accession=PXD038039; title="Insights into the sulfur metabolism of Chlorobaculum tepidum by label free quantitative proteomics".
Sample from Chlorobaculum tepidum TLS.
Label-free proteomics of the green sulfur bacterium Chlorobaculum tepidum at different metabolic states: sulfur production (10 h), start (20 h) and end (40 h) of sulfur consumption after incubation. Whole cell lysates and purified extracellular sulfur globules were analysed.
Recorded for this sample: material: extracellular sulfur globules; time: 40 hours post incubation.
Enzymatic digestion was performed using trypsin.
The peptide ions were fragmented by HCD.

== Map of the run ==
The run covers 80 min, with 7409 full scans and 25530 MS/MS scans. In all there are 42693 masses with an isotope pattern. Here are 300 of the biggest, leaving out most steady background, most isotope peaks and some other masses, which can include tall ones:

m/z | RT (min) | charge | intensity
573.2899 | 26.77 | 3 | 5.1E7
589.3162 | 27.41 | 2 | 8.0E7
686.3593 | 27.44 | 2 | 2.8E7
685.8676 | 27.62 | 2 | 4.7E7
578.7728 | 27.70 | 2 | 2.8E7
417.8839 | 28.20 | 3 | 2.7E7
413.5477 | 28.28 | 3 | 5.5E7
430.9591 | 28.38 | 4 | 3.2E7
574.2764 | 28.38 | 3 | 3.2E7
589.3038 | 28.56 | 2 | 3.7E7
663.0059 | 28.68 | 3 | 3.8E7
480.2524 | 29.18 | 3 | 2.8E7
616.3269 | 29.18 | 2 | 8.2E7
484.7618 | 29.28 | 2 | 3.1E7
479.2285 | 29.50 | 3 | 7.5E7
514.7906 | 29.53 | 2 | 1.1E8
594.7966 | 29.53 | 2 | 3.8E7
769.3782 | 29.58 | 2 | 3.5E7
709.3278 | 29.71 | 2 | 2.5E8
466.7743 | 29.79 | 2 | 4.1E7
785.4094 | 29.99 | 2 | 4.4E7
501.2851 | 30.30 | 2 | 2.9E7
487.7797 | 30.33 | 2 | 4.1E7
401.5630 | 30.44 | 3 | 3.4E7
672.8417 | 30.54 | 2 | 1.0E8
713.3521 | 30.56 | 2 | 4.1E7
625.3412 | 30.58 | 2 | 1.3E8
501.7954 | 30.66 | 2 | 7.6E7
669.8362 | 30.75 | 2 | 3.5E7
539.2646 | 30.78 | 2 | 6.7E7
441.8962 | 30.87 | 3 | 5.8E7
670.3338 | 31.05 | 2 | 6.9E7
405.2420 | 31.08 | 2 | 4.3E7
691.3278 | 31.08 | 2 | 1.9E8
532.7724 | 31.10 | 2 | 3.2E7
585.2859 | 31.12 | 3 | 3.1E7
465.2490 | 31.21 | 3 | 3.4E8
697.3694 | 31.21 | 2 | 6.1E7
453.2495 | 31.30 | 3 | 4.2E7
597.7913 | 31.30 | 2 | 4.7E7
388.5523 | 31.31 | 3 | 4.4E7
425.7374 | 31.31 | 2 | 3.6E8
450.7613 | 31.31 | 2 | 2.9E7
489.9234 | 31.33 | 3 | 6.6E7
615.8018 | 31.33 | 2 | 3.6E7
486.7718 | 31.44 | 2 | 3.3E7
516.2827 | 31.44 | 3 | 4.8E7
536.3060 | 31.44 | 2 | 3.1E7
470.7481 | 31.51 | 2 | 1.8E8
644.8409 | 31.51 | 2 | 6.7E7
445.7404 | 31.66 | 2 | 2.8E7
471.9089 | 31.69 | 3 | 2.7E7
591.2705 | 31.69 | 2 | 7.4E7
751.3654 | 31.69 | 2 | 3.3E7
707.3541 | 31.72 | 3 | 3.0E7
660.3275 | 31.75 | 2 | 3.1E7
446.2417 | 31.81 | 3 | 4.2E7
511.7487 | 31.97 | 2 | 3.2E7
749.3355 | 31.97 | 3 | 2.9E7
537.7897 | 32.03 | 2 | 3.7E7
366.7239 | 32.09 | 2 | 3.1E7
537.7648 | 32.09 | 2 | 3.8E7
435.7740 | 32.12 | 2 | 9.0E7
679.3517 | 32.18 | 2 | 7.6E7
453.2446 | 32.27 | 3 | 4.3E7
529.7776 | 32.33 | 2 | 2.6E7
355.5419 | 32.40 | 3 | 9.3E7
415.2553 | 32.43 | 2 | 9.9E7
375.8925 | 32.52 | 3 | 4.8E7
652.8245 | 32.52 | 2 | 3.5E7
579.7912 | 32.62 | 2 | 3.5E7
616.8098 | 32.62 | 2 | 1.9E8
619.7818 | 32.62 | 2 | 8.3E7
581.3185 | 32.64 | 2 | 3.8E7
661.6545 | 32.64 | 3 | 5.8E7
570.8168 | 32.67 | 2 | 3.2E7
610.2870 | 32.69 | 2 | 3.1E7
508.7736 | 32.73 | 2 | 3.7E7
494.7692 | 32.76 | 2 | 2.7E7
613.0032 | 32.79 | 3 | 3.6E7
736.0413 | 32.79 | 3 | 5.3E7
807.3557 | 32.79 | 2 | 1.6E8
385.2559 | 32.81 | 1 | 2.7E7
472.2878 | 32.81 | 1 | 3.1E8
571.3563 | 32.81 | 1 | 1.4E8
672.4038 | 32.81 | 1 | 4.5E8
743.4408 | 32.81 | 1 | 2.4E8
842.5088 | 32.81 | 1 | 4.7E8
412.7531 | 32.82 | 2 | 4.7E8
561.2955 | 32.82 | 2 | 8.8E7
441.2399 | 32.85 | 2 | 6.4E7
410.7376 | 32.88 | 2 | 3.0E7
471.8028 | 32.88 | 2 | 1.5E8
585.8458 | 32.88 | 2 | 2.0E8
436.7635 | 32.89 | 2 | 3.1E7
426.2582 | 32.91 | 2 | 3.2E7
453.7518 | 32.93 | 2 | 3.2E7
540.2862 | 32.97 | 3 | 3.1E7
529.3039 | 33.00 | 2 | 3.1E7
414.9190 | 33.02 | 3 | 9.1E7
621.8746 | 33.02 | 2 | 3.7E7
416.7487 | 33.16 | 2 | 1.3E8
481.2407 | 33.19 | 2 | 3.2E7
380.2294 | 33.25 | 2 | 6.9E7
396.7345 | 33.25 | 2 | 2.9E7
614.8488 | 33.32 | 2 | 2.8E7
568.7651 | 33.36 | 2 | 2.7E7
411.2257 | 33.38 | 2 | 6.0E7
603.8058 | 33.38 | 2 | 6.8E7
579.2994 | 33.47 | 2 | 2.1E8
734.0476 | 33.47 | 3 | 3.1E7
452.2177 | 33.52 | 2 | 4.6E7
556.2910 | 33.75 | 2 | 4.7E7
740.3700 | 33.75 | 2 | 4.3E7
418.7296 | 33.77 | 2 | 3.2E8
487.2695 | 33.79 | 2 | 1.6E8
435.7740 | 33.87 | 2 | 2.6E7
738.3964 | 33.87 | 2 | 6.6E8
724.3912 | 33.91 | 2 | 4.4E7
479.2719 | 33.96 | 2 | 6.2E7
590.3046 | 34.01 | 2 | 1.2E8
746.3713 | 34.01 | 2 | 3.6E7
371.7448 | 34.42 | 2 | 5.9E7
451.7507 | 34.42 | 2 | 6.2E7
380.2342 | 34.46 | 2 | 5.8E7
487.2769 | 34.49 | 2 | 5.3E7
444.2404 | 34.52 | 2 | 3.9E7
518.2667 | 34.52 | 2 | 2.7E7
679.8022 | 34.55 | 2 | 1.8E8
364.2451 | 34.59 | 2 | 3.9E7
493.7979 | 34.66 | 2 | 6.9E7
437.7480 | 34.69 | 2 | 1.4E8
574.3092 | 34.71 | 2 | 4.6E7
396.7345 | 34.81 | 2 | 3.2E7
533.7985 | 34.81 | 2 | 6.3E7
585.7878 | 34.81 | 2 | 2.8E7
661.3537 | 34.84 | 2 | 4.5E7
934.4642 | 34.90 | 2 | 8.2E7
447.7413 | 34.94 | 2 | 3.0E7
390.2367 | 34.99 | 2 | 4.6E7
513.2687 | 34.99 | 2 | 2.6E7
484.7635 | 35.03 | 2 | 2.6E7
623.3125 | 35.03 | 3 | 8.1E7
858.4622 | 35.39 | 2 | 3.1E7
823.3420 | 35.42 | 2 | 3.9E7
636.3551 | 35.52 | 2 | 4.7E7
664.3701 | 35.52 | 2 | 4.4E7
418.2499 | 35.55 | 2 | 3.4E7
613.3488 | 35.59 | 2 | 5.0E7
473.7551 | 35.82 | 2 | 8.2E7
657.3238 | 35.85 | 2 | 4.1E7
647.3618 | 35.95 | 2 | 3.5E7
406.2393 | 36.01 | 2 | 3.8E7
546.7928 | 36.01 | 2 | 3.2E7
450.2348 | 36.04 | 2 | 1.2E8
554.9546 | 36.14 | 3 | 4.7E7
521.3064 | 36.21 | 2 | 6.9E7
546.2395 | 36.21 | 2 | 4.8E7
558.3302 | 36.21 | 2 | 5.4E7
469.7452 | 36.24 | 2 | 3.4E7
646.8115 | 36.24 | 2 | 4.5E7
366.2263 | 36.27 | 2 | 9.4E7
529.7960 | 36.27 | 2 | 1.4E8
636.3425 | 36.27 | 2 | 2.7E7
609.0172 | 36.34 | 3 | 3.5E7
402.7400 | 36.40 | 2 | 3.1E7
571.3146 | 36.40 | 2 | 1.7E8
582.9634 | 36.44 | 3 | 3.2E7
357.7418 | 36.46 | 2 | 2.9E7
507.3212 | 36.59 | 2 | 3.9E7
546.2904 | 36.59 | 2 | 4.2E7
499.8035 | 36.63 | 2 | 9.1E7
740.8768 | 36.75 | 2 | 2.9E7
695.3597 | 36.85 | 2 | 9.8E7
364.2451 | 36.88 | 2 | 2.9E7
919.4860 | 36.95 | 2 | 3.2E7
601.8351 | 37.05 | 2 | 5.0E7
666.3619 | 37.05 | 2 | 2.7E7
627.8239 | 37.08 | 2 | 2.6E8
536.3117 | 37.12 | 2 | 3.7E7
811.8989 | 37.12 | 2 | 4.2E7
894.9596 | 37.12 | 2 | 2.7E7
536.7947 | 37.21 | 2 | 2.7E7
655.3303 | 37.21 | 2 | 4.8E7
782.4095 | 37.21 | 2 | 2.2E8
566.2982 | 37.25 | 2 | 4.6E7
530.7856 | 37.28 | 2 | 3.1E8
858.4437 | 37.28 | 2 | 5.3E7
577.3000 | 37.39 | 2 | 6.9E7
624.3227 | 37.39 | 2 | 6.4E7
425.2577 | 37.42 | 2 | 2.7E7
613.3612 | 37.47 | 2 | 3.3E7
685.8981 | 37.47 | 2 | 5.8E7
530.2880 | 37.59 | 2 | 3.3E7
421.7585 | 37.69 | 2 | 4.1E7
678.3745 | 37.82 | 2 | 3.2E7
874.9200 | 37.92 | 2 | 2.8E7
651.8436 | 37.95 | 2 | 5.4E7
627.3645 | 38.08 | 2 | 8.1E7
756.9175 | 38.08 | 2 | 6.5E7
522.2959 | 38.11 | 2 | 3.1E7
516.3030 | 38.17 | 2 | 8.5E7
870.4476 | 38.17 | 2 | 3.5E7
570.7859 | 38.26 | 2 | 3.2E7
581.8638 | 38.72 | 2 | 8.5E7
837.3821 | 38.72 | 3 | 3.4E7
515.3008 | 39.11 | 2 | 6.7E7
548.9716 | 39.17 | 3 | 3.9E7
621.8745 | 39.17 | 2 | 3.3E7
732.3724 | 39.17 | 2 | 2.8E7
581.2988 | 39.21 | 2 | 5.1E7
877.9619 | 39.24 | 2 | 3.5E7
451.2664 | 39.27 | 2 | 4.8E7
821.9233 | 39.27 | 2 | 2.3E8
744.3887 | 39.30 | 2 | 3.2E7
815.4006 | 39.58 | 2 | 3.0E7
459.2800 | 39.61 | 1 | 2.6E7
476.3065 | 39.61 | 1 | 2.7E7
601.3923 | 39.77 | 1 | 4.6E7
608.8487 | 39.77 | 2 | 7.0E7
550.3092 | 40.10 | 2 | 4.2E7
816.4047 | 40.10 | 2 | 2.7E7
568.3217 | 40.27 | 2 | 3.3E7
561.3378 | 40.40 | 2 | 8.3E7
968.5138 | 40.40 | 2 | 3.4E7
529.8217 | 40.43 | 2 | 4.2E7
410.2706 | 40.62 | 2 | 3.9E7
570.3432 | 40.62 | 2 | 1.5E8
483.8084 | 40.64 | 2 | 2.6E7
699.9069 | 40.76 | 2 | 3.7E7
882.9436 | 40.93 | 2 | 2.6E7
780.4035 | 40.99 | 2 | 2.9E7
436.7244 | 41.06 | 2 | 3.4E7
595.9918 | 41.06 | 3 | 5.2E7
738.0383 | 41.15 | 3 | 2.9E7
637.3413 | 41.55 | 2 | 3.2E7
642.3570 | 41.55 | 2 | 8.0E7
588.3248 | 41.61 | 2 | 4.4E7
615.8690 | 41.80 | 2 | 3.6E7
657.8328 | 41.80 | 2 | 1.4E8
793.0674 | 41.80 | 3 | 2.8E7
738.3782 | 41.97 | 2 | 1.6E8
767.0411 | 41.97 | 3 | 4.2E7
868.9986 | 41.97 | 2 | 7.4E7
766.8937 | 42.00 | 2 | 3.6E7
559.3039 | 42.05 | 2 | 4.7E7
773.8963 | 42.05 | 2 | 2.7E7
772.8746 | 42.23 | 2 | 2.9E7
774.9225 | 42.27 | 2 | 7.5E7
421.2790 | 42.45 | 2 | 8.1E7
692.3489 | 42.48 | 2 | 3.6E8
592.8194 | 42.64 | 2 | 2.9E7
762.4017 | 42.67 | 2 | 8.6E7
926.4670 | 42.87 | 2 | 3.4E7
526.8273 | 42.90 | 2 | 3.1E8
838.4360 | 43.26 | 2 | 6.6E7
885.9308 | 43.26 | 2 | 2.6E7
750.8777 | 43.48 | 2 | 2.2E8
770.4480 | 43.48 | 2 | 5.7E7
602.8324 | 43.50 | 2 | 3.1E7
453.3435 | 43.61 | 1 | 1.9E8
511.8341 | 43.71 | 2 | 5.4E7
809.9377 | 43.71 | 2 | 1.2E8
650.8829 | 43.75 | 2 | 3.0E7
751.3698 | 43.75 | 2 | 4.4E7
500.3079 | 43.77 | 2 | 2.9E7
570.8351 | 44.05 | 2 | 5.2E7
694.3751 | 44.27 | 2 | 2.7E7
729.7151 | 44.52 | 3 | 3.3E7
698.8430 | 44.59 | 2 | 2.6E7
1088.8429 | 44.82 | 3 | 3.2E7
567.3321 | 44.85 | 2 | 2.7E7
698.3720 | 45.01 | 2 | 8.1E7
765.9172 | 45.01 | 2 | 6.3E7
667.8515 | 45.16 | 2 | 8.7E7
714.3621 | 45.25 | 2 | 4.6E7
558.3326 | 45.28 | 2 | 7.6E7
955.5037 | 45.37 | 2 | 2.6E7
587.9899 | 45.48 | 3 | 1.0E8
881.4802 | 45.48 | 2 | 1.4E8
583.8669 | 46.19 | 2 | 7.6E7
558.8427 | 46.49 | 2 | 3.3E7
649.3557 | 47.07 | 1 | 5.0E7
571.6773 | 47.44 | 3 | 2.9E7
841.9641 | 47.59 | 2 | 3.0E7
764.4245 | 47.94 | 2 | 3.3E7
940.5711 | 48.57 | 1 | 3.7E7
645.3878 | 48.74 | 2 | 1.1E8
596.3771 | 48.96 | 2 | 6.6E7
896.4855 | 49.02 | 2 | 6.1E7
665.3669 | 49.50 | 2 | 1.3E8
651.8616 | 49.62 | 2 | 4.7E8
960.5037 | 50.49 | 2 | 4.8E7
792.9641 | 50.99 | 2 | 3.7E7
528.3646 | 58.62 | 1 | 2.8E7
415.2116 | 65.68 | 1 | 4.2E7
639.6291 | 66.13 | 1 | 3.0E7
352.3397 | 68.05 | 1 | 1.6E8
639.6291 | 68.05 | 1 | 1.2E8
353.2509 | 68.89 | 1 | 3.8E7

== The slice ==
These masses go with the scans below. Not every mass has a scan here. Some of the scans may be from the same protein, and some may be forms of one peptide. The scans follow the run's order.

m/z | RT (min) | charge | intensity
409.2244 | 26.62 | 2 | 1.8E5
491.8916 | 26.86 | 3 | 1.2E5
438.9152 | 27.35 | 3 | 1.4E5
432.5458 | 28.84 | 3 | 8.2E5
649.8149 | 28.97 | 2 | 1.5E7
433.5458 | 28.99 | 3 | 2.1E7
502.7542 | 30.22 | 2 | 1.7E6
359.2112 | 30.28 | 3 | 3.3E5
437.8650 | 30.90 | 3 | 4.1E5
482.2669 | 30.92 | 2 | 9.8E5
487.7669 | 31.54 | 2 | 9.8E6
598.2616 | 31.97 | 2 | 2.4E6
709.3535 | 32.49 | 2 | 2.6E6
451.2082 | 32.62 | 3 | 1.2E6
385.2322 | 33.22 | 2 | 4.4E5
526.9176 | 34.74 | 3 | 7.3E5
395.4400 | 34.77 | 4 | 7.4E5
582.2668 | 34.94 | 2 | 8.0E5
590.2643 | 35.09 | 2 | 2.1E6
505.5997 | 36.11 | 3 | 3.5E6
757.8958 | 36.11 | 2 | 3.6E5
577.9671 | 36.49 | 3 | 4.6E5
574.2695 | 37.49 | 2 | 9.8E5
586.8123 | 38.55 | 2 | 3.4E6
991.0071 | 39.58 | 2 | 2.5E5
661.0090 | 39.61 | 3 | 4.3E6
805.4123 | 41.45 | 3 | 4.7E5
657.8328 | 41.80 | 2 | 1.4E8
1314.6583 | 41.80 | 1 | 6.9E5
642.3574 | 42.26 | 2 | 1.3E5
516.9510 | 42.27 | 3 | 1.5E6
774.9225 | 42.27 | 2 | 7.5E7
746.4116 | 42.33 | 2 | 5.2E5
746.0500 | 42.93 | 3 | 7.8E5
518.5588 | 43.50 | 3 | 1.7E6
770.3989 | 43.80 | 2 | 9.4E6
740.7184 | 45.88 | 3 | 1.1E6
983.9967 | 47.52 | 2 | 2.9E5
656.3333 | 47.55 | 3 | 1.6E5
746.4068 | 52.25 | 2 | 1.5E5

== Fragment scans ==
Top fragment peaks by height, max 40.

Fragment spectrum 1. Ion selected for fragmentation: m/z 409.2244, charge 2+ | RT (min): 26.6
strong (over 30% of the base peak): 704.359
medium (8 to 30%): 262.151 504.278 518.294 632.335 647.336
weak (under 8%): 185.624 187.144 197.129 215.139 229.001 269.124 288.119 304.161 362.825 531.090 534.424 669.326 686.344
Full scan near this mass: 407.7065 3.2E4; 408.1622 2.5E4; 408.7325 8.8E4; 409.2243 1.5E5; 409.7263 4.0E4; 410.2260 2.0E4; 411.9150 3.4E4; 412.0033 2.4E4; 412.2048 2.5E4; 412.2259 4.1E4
Identified fragments: 304.161 y2; 518.294 y4; 647.336 y5; 704.359 y6; 686.344 y6-H2O; 187.144 internal TI-CO; 197.129 internal TI-H2O; 215.139 internal TI; 288.119 internal GET
Putative IDs:
1) IGETIER, 0.99

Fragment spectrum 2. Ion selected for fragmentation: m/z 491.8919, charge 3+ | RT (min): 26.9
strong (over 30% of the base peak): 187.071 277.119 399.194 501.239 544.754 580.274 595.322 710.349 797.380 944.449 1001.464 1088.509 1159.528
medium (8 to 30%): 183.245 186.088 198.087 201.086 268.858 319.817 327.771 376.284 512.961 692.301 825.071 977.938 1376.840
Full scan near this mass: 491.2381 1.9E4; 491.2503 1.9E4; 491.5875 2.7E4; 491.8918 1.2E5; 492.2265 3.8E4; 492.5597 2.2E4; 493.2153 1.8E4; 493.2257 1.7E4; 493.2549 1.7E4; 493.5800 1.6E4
Identified fragments: 595.322 y4; 710.349 y5; 797.380 y6; 399.194 y6^2; 944.449 y7; 1001.464 y8; 501.239 y8^2; 1088.509 y9; 544.754 y9^2; 580.274 y10^2; 186.088 b3; 187.071 internal GE; 201.086 internal EA
Putative IDs:
1) GAGEASGFSDEKYR, 0.99

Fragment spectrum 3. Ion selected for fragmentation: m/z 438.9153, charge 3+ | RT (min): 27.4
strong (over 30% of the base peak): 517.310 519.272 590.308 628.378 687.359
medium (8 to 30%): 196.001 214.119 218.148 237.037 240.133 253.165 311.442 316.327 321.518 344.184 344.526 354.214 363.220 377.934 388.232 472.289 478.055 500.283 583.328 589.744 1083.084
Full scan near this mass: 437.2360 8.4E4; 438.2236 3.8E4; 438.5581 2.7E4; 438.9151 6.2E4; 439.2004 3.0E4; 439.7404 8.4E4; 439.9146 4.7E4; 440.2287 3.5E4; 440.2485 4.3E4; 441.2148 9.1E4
Identified fragments: 388.232 y3; 519.272 y4; 590.308 y5; 687.359 y6; 344.184 y6^2; 500.283 b4; 628.378 b5; 363.220 b6^2; 253.165 b2-NH3; 354.214 b3-NH3; 472.289 a4; 214.119 internal NV
Putative IDs:
1) LRTEKPAMNVR, 0.99

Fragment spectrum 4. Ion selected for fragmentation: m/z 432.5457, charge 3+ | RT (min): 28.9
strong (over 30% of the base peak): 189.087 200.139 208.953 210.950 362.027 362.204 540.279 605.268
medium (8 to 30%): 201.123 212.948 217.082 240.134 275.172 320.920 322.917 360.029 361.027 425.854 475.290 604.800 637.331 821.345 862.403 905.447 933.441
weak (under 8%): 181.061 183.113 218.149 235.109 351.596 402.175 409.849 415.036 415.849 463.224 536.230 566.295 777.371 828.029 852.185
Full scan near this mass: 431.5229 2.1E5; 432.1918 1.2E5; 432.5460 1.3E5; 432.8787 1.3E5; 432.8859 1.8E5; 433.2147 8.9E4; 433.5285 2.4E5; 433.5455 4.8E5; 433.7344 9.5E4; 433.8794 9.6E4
Identified fragments: 218.149 y2; 275.172 y3; 362.204 y4; 475.290 y5; 540.279 y10^2; 604.800 y11^2; 217.082 b2; 821.345 b7; 200.139 y2-H2O; 201.123 y2-NH3; 189.087 a2
Putative IDs:
1) SEFRDADLSGAK, 0.99

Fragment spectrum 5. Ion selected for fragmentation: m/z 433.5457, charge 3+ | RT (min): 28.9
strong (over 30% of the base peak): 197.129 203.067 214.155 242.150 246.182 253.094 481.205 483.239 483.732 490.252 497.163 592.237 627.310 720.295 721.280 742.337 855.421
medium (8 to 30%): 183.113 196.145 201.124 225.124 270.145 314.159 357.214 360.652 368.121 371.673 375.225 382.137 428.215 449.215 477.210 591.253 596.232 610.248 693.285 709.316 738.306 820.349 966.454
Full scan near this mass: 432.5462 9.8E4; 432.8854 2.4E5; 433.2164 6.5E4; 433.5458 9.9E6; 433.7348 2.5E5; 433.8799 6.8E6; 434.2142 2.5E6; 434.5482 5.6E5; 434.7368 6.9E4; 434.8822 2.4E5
Identified fragments: 246.182 y2; 375.225 y3; 490.252 y4; 627.310 y5; 314.159 y5^2; 742.337 y6; 371.673 y6^2; 855.421 y7; 428.215 y7^2; 203.067 b2; 357.214 y3-H2O; 966.454 y8-NH3; 483.239 y8-H2O^2; 483.732 y8-NH3^2; 183.113 internal SI-H2O; 201.124 internal SI; 214.155 internal IQ-CO; 242.150 internal IQ; 253.094 internal DH; 368.121 internal DHD; 382.137 internal HDE; 481.205 internal IDHD; 497.163 internal DHDE
Putative IDs:
1) DSIQIDHDEVK, 0.99

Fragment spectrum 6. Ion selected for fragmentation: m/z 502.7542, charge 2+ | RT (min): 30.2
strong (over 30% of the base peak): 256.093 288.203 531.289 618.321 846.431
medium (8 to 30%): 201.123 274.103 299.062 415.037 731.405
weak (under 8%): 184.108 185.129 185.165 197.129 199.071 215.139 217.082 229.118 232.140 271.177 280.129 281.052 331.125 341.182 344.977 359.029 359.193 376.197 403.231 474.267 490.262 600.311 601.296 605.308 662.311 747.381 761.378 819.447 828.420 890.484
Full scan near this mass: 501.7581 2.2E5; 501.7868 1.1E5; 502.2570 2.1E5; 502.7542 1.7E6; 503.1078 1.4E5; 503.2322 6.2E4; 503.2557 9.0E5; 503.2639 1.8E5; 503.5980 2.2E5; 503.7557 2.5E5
Identified fragments: 288.203 y2; 403.231 y3; 474.267 y4; 531.289 y5; 618.321 y6; 731.405 y7; 846.431 y8; 274.103 b3; 271.177 y2-NH3; 600.311 y6-H2O; 601.296 y6-NH3; 828.420 y8-H2O; 256.093 b3-H2O; 199.071 internal TD-H2O; 201.123 internal LS; 217.082 internal TD; 229.118 internal DL; 331.125 internal SGAD
Putative IDs:
1) GTDLSGADLR, 0.99

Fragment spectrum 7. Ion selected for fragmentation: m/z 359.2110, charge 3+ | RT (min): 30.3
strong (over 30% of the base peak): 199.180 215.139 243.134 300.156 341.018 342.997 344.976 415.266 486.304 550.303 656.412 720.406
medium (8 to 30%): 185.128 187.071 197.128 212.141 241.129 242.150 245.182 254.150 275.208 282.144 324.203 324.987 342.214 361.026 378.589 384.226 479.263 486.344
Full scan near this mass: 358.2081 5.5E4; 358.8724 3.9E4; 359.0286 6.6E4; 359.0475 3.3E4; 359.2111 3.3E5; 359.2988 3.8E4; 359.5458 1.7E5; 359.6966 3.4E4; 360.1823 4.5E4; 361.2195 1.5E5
Identified fragments: 275.208 y2; 479.263 y4; 550.303 y5; 720.406 y7; 415.266 y4-CH4SO; 486.304 y5-CH4SO; 656.412 y7-CH4SO; 199.180 a2; 242.150 internal GIA; 282.144 internal LEG-H2O; 300.156 internal LEG
Putative IDs:
1) ILEGIAGM(+15.99)KK, 0.90

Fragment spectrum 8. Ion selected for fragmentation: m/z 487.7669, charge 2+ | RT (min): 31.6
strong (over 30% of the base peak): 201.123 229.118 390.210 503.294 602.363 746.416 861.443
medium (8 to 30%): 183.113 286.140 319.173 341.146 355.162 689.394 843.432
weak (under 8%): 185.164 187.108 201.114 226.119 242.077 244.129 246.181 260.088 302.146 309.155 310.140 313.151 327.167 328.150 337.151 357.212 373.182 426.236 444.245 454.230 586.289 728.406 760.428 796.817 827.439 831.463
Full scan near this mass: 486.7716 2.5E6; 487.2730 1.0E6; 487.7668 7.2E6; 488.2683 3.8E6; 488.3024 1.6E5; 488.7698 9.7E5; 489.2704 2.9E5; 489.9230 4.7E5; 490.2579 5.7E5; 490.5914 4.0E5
Identified fragments: 319.173 y3; 390.210 y4; 503.294 y5; 602.363 y6; 689.394 y7; 746.416 y8; 861.443 y9; 229.118 b2; 286.140 b3; 302.146 y3-NH3; 373.182 y4-NH3; 728.406 y8-H2O; 843.432 y9-H2O; 355.162 b4-H2O; 454.230 b5-H2O; 201.123 a2; 187.108 internal SV; 226.119 internal GSV-H2O; 242.077 internal DGS-H2O; 244.129 internal GSV; 260.088 internal DGS; 357.212 internal GSVL
Putative IDs:
1) LDGSVLAGSR, 0.99

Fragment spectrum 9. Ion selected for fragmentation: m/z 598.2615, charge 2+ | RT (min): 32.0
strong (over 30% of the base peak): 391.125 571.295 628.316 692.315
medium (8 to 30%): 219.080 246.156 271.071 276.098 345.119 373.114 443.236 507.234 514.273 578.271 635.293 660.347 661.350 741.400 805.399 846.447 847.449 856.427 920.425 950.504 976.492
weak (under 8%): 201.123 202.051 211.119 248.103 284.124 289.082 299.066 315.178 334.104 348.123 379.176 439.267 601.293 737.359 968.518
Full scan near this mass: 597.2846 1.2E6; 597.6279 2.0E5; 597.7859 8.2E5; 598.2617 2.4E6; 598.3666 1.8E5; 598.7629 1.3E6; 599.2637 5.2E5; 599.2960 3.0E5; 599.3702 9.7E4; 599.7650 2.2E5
Identified fragments: 379.176 y3; 507.234 y5; 578.271 y6; 635.293 y7; 692.315 y8; 805.399 y9; 920.425 y10; 276.098 b2; 391.125 b3; 315.178 y3-CH4SO; 443.236 y5-CH4SO; 514.273 y6-CH4SO; 571.295 y7-CH4SO; 628.316 y8-CH4SO; 741.400 y9-CH4SO; 856.427 y10-CH4SO; 373.114 b3-H2O; 248.103 a2
Putative IDs:
1) GW(+31.99)DLGGAGAGM(+15.99)R, 0.90

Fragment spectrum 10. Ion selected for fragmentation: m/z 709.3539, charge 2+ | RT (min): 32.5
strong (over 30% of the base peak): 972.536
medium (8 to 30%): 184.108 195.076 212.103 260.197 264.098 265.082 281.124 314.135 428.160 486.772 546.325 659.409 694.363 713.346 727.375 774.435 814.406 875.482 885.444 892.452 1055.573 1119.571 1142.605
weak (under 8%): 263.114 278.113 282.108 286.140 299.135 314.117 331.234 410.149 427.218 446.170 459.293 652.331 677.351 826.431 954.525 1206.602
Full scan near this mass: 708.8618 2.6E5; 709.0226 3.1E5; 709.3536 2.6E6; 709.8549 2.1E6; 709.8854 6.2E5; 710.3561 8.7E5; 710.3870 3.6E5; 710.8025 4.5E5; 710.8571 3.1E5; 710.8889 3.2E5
Identified fragments: 260.197 y2; 331.234 y3; 459.293 y5; 546.325 y6; 659.409 y7; 774.435 y8; 875.482 y9; 972.536 y10; 486.772 y10^2; 1119.571 y11; 1206.602 y12; 652.331 y13^2; 212.103 b2; 299.135 b3; 446.170 b4; 954.525 y10-H2O; 1055.573 y11-CH4SO; 1142.605 y12-CH4SO; 195.076 b2-NH3; 281.124 b3-H2O; 282.108 b3-NH3; 428.160 b4-H2O; 184.108 a2; 677.351 precursor-CH4SO^2; 314.135 internal PTD; 427.218 internal PTDL
Putative IDs:
1) NPSM(+15.99)PTDLSGAALK, 0.99

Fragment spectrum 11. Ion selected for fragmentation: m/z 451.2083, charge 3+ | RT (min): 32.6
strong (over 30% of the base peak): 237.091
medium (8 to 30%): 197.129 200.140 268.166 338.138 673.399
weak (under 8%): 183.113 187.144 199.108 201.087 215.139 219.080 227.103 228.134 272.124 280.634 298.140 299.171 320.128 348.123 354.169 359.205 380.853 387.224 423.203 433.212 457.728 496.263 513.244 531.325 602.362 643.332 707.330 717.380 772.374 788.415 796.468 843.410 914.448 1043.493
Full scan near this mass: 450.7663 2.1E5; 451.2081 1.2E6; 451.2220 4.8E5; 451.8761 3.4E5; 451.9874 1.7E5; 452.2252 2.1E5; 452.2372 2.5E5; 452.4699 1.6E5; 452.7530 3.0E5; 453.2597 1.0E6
Identified fragments: 423.203 y3; 280.634 y4^2; 707.330 y5; 354.169 y5^2; 359.205 y3-CH4SO; 496.263 y4-CH4SO; 272.124 y4-NH3^2; 643.332 y5-CH4SO; 772.374 y6-CH4SO; 843.410 y7-CH4SO; 914.448 y8-CH4SO; 1043.493 y9-CH4SO
Putative IDs:
1) FPEAAEFHTM(+15.99)R, 0.90
Further peaks fit a co-eluting peptide: NIAAGSLVR/2 at m/z 450.77, with 228.134 b2; 299.171 b3; 531.325 y5; 602.362 y6; 673.399 y7

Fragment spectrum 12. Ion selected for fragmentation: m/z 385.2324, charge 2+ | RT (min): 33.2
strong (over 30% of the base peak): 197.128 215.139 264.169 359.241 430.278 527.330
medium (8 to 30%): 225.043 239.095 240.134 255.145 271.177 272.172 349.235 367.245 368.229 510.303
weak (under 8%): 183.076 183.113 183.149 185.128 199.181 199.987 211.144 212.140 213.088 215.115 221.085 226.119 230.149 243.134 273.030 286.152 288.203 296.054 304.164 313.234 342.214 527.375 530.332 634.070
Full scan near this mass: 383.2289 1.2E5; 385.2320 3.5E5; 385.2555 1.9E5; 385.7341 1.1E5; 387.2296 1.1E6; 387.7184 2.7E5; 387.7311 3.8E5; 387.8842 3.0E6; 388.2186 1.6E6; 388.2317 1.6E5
Identified fragments: 288.203 y2; 359.241 y3; 430.278 y4; 527.330 y5; 264.169 y5^2; 243.134 b2; 271.177 y2-NH3; 342.214 y3-NH3; 510.303 y5-NH3; 215.139 a2; 183.149 internal LP-CO; 185.128 internal AL; 211.144 internal LP; 240.134 internal PAA
Putative IDs:
1) ELPAALR, 0.95

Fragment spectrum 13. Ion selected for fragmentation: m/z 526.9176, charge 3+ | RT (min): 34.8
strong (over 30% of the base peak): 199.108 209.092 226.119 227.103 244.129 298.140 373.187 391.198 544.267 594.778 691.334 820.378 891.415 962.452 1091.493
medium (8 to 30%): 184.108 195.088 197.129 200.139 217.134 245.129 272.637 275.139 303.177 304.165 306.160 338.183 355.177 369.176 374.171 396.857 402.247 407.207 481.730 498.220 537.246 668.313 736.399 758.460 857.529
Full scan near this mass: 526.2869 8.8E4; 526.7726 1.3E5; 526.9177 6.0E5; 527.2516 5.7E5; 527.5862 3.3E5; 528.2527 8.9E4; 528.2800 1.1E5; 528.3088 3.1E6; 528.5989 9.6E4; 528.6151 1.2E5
Identified fragments: 306.160 y2; 407.207 y3; 544.267 y4; 272.637 y4^2; 691.334 y5; 820.378 y6; 891.415 y7; 962.452 y8; 481.730 y8^2; 1091.493 y9; 594.778 y10^2; 396.857 y10^3; 668.313 y11^2; 244.129 b2; 391.198 b3; 537.246 y9-H2O^2; 226.119 b2-H2O; 227.103 b2-NH3; 373.187 b3-H2O; 374.171 b3-NH3; 217.134 internal FP-CO; 245.129 internal FP; 298.140 internal PEA; 369.176 internal PEAA; 498.220 internal PEAAE
Putative IDs:
1) DKFPEAAEFHTMR, 0.99

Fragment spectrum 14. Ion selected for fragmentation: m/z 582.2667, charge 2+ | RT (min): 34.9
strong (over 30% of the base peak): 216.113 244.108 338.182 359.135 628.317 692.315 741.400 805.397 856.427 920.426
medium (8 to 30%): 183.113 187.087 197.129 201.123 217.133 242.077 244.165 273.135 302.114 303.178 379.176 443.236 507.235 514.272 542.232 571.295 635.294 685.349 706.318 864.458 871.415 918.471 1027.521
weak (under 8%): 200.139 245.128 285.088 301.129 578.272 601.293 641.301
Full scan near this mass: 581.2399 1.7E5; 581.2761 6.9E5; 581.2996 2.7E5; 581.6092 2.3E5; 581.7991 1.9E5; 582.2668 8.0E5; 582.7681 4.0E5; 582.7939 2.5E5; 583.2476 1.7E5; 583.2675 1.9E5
Compared with scan 9, this peptide measures about 31.99 Da lighter. Recurring here: that scan's y3, y5, y6, y7, y8, y9 and y10. Moved by the same mass: scan 9's b2 to 244.108, b3 to 359.135.
Identified fragments: 379.176 y3; 507.235 y5; 578.272 y6; 635.294 y7; 692.315 y8; 805.397 y9; 920.426 y10; 244.108 b2; 359.135 b3; 443.236 y5-CH4SO; 514.272 y6-CH4SO; 571.295 y7-CH4SO; 628.317 y8-CH4SO; 741.400 y9-CH4SO; 856.427 y10-CH4SO; 216.113 a2; 302.114 internal WD
Putative IDs:
1) GWDLGGAGAGM(+15.99)R, 0.99

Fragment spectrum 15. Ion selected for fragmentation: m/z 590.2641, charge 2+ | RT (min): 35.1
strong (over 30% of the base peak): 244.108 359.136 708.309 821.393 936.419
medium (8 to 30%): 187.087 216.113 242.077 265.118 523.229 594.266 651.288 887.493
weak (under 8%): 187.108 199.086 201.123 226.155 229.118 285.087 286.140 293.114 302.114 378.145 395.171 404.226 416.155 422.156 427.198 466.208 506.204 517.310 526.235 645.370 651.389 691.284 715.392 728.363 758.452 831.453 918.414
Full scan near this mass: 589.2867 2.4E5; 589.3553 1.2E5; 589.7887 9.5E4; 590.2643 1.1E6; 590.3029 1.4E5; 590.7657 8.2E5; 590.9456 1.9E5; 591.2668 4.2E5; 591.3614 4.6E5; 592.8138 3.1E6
Compared with scan 14, this peptide measures about 15.99 Da heavier. Recurring here: that scan's b2 and b3. Shifted by that mass: that scan's y3 to 395.171, y5 to 523.229, y6 to 594.266, y7 to 651.288, y8 to 708.309.
Identified fragments: 395.171 y3; 466.208 y4; 523.229 y5; 594.266 y6; 651.288 y7; 708.309 y8; 821.393 y9; 936.419 y10; 244.108 b2; 359.136 b3; 378.145 y3-NH3; 506.204 y5-NH3; 691.284 y8-NH3; 918.414 y10-H2O; 216.113 a2; 201.123 internal DL-CO; 229.118 internal DL; 286.140 internal DLG; 302.114 internal WD
Putative IDs:
1) GWDLGGAGAGM(+31.99)R, 0.85
2) something unlisted, 0.15

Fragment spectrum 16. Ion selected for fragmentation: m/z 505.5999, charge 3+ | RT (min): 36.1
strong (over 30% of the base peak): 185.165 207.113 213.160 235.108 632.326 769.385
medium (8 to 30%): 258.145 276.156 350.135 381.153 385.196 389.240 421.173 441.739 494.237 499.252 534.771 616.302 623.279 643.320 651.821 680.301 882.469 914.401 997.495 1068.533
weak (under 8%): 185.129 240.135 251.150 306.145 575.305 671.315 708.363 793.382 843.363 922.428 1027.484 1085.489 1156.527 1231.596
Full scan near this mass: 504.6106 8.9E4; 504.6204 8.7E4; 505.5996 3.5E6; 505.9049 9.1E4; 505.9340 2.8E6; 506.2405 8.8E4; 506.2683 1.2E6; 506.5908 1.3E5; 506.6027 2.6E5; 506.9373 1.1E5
Identified fragments: 276.156 y2; 389.240 y3; 575.305 y5; 632.326 y6; 769.385 y7; 385.196 y7^2; 882.469 y8; 441.739 y8^2; 997.495 y9; 499.252 y9^2; 1068.533 y10; 534.771 y10^2; 1231.596 y11; 616.302 y11^2; 651.821 y12^2; 708.363 y13^2; 213.160 b2; 258.145 y2-H2O; 185.165 a2; 185.129 internal LA; 207.113 internal AY-CO; 235.108 internal AY; 251.150 internal LH; 306.145 internal AYA; 350.135 internal YAD; 381.153 internal HGAD; 421.173 internal AYAD
Putative IDs:
1) VLAYADLHGADLEK, 0.99

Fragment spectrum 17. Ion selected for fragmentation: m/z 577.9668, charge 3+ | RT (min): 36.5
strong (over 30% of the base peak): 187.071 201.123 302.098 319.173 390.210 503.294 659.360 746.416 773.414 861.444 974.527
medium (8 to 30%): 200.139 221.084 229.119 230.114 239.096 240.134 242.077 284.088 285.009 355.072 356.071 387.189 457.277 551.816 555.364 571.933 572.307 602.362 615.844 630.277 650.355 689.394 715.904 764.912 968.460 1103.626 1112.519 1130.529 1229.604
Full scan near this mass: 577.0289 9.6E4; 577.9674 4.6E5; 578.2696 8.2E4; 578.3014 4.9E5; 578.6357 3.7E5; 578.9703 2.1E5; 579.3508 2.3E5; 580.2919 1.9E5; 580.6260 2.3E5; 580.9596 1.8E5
Compared with scan 8, this peptide measures about 757.36 Da heavier. The peaks in common include that scan's y3, y4, y5, y6, y7, y8 and y9.
Identified fragments: 319.173 y3; 390.210 y4; 503.294 y5; 602.362 y6; 689.394 y7; 746.416 y8; 861.444 y9; 974.527 y10; 551.816 y11^2; 615.844 y13^2; 659.360 y14^2; 715.904 y15^2; 773.414 y16^2; 187.071 b2; 302.098 b3; 630.277 b7; 1130.529 b12; 1229.604 b13; 650.355 y14-H2O^2; 284.088 b3-H2O; 968.460 b10-H2O; 1112.519 b12-H2O; 200.139 internal AK; 201.123 internal LS; 229.119 internal DL; 387.189 internal ADLS
Putative IDs:
1) DADLSGAKLDGSVLAGSR, 0.99

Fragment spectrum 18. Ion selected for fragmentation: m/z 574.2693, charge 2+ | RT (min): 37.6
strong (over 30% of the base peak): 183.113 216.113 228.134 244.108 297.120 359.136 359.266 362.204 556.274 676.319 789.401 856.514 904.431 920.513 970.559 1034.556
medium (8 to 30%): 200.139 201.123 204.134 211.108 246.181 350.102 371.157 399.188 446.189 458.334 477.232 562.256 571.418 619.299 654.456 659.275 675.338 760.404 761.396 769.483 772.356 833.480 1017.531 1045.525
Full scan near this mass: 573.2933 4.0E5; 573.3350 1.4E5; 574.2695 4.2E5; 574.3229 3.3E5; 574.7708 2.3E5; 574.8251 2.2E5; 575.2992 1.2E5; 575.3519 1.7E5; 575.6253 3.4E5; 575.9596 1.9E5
Relative to scan 14, this peptide measures about 15.99 Da lighter. Shared peaks include scan 14's b2 and b3. Moved by the same mass: that scan's y7 to 619.299, y8 to 676.319, y9 to 789.401, y10 to 904.431.
Identified fragments: 619.299 y7; 676.319 y8; 789.401 y9; 904.431 y10; 244.108 b2; 359.136 b3; 216.113 a2
Putative IDs:
1) GWDLGGAGAGMR, 0.90
Further peaks fit a co-eluting peptide: INSDM(+15.99)LVLVK/2 at m/z 574.32, with 228.134 b2; 246.181 y2; 359.266 y3; 458.334 y4; 571.418 y5; 833.480 y7; 920.513 y8; 1034.556 y9

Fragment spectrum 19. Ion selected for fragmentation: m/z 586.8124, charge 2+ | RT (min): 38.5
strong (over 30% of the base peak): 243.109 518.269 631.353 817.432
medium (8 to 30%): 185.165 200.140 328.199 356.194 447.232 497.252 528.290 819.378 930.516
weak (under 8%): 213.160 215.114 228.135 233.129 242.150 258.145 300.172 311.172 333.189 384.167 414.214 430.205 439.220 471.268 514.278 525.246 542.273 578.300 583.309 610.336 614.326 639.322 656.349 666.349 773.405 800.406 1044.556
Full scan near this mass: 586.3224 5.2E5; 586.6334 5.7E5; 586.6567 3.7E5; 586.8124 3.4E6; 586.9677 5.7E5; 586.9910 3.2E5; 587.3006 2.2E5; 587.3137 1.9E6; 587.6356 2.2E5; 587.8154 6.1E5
Identified fragments: 333.189 y3; 447.232 y4; 518.269 y5; 631.353 y6; 817.432 y7; 930.516 y8; 1044.556 y9; 243.109 b3; 356.194 b4; 542.273 b5; 430.205 y4-NH3; 614.326 y6-NH3; 800.406 y7-NH3; 525.246 b5-NH3; 215.114 a3; 328.199 a4; 514.278 a5; 578.300 precursor-NH3^2; 200.140 internal NL-CO; 228.135 internal NL; 300.172 internal LW; 414.214 internal NLW
Putative IDs:
1) GANLWLANTGR, 0.99

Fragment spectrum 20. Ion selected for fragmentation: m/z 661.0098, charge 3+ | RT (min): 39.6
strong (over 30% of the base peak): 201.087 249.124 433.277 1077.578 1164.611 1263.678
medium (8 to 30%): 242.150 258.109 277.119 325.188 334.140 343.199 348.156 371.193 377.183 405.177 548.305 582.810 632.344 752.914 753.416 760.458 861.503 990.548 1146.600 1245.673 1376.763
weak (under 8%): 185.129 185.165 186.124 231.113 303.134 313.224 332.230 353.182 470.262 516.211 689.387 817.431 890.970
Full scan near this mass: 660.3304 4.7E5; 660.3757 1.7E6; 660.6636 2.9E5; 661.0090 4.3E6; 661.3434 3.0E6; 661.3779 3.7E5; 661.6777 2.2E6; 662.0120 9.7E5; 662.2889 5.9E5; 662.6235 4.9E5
Identified fragments: 332.230 y3; 433.277 y4; 548.305 y5; 760.458 y7; 861.503 y8; 990.548 y9; 1077.578 y10; 1164.611 y11; 582.810 y11^2; 1263.678 y12; 632.344 y12^2; 1376.763 y13; 752.914 y15^2; 817.431 y16^2; 890.970 y17^2; 201.087 b2; 348.156 b3; 1146.600 y11-H2O; 1245.673 y12-H2O; 516.211 b5-H2O; 185.129 internal AI; 186.124 internal GK; 242.150 internal GAI; 249.124 internal EF-CO; 258.109 internal EGA; 277.119 internal EF; 334.140 internal FEG; 371.193 internal EGAI; 405.177 internal FEGA; 753.416 y15^2 13C
Putative IDs:
1) AEFEGAIVSSETVLDTGKK, 0.99

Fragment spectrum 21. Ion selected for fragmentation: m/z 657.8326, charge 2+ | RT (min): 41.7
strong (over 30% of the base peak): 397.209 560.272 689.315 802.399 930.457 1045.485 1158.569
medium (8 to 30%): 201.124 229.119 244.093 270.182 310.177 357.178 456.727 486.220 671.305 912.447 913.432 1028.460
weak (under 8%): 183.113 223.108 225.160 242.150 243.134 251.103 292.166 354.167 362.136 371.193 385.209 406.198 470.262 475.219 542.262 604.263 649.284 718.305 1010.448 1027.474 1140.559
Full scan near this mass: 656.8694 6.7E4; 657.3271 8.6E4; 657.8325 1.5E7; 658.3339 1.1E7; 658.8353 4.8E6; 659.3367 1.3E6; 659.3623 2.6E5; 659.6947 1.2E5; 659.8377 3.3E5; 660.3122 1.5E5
Identified fragments: 310.177 y2; 397.209 y3; 560.272 y4; 689.315 y5; 802.399 y6; 930.457 y7; 1045.485 y8; 1158.569 y9; 270.182 b3; 385.209 b4; 292.166 y2-H2O; 542.262 y4-H2O; 671.305 y5-H2O; 912.447 y7-H2O; 913.432 y7-NH3; 456.727 y7-H2O^2; 1027.474 y8-H2O; 1028.460 y8-NH3; 1140.559 y9-H2O; 201.124 internal LD-CO; 223.108 internal YS-CO; 229.119 internal LD; 242.150 internal QL; 243.134 internal LE; 244.093 internal DQ; 251.103 internal YS; 357.178 internal LDQ; 371.193 internal QLE; 406.198 internal LEY; 470.262 internal LDQL; 486.220 internal DQLE
Putative IDs:
1) GVLDQLEYSYK, 0.99

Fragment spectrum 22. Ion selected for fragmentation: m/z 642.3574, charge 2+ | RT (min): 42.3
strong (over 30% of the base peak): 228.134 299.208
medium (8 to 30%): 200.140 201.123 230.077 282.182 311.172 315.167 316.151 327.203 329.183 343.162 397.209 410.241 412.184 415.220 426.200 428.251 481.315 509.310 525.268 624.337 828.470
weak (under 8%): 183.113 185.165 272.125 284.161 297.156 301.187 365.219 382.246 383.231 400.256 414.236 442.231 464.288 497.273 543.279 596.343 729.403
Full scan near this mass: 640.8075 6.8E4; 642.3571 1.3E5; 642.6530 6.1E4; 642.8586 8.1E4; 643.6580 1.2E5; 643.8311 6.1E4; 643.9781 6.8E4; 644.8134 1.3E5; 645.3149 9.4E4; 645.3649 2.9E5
Identified fragments: 729.403 y6; 828.470 y7; 272.125 b3; 343.162 b4; 315.167 a4
Putative IDs:
1) GVDALVNNVINR, 0.90

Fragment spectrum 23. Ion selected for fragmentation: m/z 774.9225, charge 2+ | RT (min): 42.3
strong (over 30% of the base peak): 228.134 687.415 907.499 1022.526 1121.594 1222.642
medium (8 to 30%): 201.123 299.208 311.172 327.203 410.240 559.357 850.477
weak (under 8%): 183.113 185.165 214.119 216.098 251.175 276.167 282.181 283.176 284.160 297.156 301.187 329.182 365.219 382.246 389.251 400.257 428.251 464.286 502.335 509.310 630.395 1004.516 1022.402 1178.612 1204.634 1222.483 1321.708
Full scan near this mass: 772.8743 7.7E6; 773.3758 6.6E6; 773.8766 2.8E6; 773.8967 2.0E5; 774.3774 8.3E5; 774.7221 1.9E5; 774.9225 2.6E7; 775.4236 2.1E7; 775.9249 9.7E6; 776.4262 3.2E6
Identified fragments: 276.167 y2; 389.251 y3; 502.335 y4; 559.357 y5; 630.395 y6; 687.415 y7; 850.477 y8; 907.499 y9; 1022.526 y10; 1121.594 y11; 1222.642 y12; 1321.708 y13; 228.134 b3; 327.203 b4; 428.251 b5; 1004.516 y10-H2O; 1204.634 y12-H2O; 410.240 b5-H2O; 509.310 b6-H2O; 299.208 a4; 400.257 a5; 183.113 internal VT-H2O; 201.123 internal VT
Putative IDs:
1) GGLVTVDGYGAGIITR, 0.99

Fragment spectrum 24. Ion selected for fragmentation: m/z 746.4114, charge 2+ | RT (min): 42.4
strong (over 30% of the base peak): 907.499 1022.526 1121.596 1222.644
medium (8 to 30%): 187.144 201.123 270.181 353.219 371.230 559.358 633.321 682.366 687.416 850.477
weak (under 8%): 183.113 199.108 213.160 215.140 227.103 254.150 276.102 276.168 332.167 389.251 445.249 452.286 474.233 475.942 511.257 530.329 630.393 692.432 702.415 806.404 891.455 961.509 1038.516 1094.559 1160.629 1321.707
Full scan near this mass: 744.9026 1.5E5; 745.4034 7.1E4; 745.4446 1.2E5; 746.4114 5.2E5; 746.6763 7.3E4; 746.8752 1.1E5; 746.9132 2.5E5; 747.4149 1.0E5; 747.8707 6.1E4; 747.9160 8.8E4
Against scan 23, the neutral mass is about 57.02 Da lighter. Recurring here: that scan's y6, y7, y8, y9, y10, y11, y12 and y13. Shifted by that mass: that scan's b4 to 270.181 (b3 here), b5 to 371.230 (b4 here).
Identified fragments: 276.168 y2; 389.251 y3; 559.358 y5; 630.393 y6; 687.416 y7; 850.477 y8; 907.499 y9; 1022.526 y10; 1121.596 y11; 1222.644 y12; 1321.707 y13; 270.181 b3; 371.230 b4; 445.249 y9-H2O^2; 353.219 b4-H2O; 452.286 b5-H2O; 183.113 internal VT-H2O; 187.144 internal IT-CO; 201.123 internal VT; 213.160 internal LV; 215.140 internal IT
Putative IDs:
1) GLVTVDGYGAGIITR, 0.99

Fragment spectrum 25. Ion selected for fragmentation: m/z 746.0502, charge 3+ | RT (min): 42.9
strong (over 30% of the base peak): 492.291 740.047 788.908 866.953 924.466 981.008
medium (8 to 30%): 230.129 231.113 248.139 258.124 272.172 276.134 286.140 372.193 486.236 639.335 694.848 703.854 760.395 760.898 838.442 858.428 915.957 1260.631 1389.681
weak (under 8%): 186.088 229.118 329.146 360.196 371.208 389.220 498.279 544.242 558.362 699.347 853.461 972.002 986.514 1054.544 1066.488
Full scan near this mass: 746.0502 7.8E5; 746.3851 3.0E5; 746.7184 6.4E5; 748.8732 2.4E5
Identified fragments: nothing assigned
Putative IDs: no peptide assigned

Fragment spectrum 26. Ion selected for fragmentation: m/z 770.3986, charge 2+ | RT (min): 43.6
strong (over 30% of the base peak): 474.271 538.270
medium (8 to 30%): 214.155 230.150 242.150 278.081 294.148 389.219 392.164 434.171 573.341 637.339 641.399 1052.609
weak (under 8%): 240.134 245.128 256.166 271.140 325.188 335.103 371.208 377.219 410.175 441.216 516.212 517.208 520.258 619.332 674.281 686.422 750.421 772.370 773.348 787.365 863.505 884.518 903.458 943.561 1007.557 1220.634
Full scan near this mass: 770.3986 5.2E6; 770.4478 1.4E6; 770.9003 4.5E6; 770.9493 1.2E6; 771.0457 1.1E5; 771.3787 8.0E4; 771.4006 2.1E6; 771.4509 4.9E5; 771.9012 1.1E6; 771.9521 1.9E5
Identified fragments: 294.148 y2; 441.216 y3; 538.270 y4; 637.339 y5; 750.421 y6; 863.505 y7; 1007.557 y9; 256.166 b3; 903.458 b9; 230.150 y2-CH4SO; 377.219 y3-CH4SO; 474.271 y4-CH4SO; 520.258 y4-H2O; 573.341 y5-CH4SO; 686.422 y6-CH4SO; 943.561 y9-CH4SO; 1220.634 y11-CH4SO; 516.212 b5-NH3; 772.370 b8-H2O; 773.348 b8-NH3; 245.128 internal PF; 271.140 internal GVN; 278.081 internal NM(+31.99); 335.103 internal NM(+31.99)G; 392.164 internal PFM(+15.99); 434.171 internal GVNM(+31.99)
Putative IDs:
1) VGVNM(+31.99)GSLIVPFM(+15.99)K, 0.90

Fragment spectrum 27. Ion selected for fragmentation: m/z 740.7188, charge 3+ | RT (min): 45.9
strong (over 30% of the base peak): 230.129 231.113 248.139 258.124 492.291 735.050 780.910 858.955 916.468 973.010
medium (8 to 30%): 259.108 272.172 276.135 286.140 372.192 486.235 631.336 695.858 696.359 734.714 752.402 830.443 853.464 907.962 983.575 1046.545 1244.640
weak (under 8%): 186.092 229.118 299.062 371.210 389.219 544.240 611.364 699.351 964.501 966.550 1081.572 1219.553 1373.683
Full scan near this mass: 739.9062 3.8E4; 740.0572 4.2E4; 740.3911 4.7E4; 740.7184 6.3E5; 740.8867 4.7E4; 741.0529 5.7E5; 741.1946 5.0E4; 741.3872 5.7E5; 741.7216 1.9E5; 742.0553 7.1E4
Identified fragments: 272.172 y2; 983.575 y8; 492.291 y8^2; 631.336 y10^2; 695.858 y11^2; 752.402 y12^2; 780.910 y13^2; 858.955 y15^2; 916.468 y16^2; 973.010 y17^2; 1046.545 y18^2; 276.135 b2; 389.219 b3; 830.443 b8; 611.364 y5-NH3; 853.464 y7-NH3; 966.550 y8-NH3; 1081.572 y9-NH3; 1244.640 y10-NH3; 1373.683 y11-NH3; 907.962 y16-NH3^2; 964.501 y17-NH3^2; 258.124 b2-H2O; 259.108 b2-NH3; 371.210 b3-H2O; 372.192 b3-NH3; 486.235 b4-H2O; 544.240 b5-NH3; 699.351 b7-H2O; 1219.553 b11-H2O; 248.139 a2; 734.714 precursor-H2O^3; 735.050 precursor-NH3^3; 229.118 internal LD; 286.140 internal LDG; 696.359 y11^2 13C
Putative IDs:
1) QFLDGVGIEYDINQISRPR, 0.99

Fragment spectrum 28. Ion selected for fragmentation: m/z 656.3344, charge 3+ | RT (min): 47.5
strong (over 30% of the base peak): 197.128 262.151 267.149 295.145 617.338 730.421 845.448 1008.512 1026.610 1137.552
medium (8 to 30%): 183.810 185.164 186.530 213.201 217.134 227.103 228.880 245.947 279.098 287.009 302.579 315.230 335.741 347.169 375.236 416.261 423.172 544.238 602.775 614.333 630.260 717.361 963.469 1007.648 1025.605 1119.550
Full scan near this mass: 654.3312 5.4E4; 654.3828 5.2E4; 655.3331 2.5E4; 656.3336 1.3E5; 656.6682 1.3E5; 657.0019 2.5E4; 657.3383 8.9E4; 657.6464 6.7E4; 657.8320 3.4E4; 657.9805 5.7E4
Identified fragments: 262.151 y2; 375.236 y3; 617.338 y5; 730.421 y6; 845.448 y7; 1008.512 y8; 1137.552 y9; 717.361 b7; 1119.550 y9-H2O; 544.238 b5-NH3; 279.098 internal YD
Putative IDs:
1) QFLDGVGIEYDINQISR, 0.99

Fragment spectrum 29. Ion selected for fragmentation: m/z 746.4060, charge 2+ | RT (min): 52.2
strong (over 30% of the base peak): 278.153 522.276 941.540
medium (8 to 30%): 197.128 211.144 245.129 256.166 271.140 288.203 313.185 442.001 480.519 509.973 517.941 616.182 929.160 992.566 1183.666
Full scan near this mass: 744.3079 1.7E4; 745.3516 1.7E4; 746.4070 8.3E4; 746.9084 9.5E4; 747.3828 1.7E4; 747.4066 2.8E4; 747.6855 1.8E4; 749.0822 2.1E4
Identified fragments: 278.153 y2; 522.276 y4; 256.166 b3; 271.140 internal GVN
Putative IDs:
1) VGVNMGSLIVPFMK, 0.60
2) something unlisted, 0.40

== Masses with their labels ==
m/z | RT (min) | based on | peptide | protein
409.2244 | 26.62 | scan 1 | IGETIER | dsrA-1
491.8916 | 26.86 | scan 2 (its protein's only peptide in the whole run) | GAGEASGFSDEKYR | ald (rests on one peptide)
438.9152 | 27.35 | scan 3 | LRTEKPAMNVR | Pentapeptide repeat family protein (Q8KDX6)
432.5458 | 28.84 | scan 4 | SEFRDADLSGAK | Pentapeptide repeat family protein (Q8KDX6)
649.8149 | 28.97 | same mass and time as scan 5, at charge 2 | DSIQIDHDEVK | dsrA-1
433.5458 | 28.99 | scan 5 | DSIQIDHDEVK | dsrA-1
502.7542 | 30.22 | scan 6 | GTDLSGADLR | Pentapeptide repeat family protein (Q8KDX6)
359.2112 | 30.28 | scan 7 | ILEGIAGM(+15.99)KK | ABC transporter, periplasmic substrate-binding protein (Q8KDW4)
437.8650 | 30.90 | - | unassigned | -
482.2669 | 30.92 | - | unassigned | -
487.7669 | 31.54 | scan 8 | LDGSVLAGSR | Pentapeptide repeat family protein (Q8KDX6)
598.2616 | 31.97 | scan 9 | GW(+31.99)DLGGAGAGM(+15.99)R | dsrA-1
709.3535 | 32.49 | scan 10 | NPSM(+15.99)PTDLSGAALK | Pentapeptide repeat family protein (Q8KDX6)
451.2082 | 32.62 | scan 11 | FPEAAEFHTM(+15.99)R | dsrA-1
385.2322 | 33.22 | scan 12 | ELPAALR | ABC transporter, periplasmic substrate-binding protein (Q8KDW4)
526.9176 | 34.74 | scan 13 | DKFPEAAEFHTMR | dsrA-1
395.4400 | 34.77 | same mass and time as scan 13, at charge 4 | DKFPEAAEFHTMR | dsrA-1
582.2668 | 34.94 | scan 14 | GWDLGGAGAGM(+15.99)R | dsrA-1
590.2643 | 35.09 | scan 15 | GWDLGGAGAGM(+31.99)R | dsrA-1
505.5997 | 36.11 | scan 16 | VLAYADLHGADLEK | Pentapeptide repeat family protein (Q8KDX6)
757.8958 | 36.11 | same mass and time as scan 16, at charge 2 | VLAYADLHGADLEK | Pentapeptide repeat family protein (Q8KDX6)
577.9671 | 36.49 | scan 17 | DADLSGAKLDGSVLAGSR | Pentapeptide repeat family protein (Q8KDX6)
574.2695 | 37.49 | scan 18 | GWDLGGAGAGMR | dsrA-1
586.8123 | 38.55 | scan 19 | GANLWLANTGR | Pentapeptide repeat family protein (Q8KDX6)
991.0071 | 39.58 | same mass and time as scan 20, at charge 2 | AEFEGAIVSSETVLDTGKK | Pentapeptide repeat family protein (Q8KDX6)
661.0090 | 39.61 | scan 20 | AEFEGAIVSSETVLDTGKK | Pentapeptide repeat family protein (Q8KDX6)
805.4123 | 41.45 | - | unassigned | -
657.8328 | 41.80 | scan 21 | GVLDQLEYSYK | dsrA-1
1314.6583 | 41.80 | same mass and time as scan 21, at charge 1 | GVLDQLEYSYK | dsrA-1
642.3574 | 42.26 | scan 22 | GVDALVNNVINR | dsrA-1
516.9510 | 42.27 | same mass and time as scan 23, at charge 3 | GGLVTVDGYGAGIITR | dsrA-1
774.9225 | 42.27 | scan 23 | GGLVTVDGYGAGIITR | dsrA-1
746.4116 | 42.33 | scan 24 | GLVTVDGYGAGIITR | dsrA-1
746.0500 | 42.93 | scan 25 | unassigned | -
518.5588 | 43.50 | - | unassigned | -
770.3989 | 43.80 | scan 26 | VGVNM(+31.99)GSLIVPFM(+15.99)K | dsrA-1
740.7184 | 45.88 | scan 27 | QFLDGVGIEYDINQISRPR | dsrA-1
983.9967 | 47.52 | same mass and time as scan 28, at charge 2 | QFLDGVGIEYDINQISR | dsrA-1
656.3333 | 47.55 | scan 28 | QFLDGVGIEYDINQISR | dsrA-1
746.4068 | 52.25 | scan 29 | VGVNMGSLIVPFMK (uncertain) | dsrA-1, if the peptide is right

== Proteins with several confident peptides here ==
- Scans 1, 5, 9, 11, 13, 14, 15, 18, 21, 22, 23, 24, 26, 27 and 28: 12 peptides of Sulfite reductase, dissimilatory-type, alpha subunit (dsrA-1, Q8K5E9). These scans cover residues 61-71, 79-94, 100-112, 171-182, 252-262, 269-280, 334-347, 378-384 and 389-407 of its 416 residues. Scan 29 may belong here too.
- Scans 3, 4, 6, 8, 10, 16, 17, 19 and 20: 9 peptides of Pentapeptide repeat family protein (CT0918, Q8KDX6). These scans cover residues 5-18, 45-66, 109-118, 259-269, 279-292 and 332-361 of its 382 residues.
- Scans 7 and 12: 2 peptides of ABC transporter, periplasmic substrate-binding protein (CT0930, Q8KDW4). These scans cover residues 136-142 and 283-292 of its 299 residues.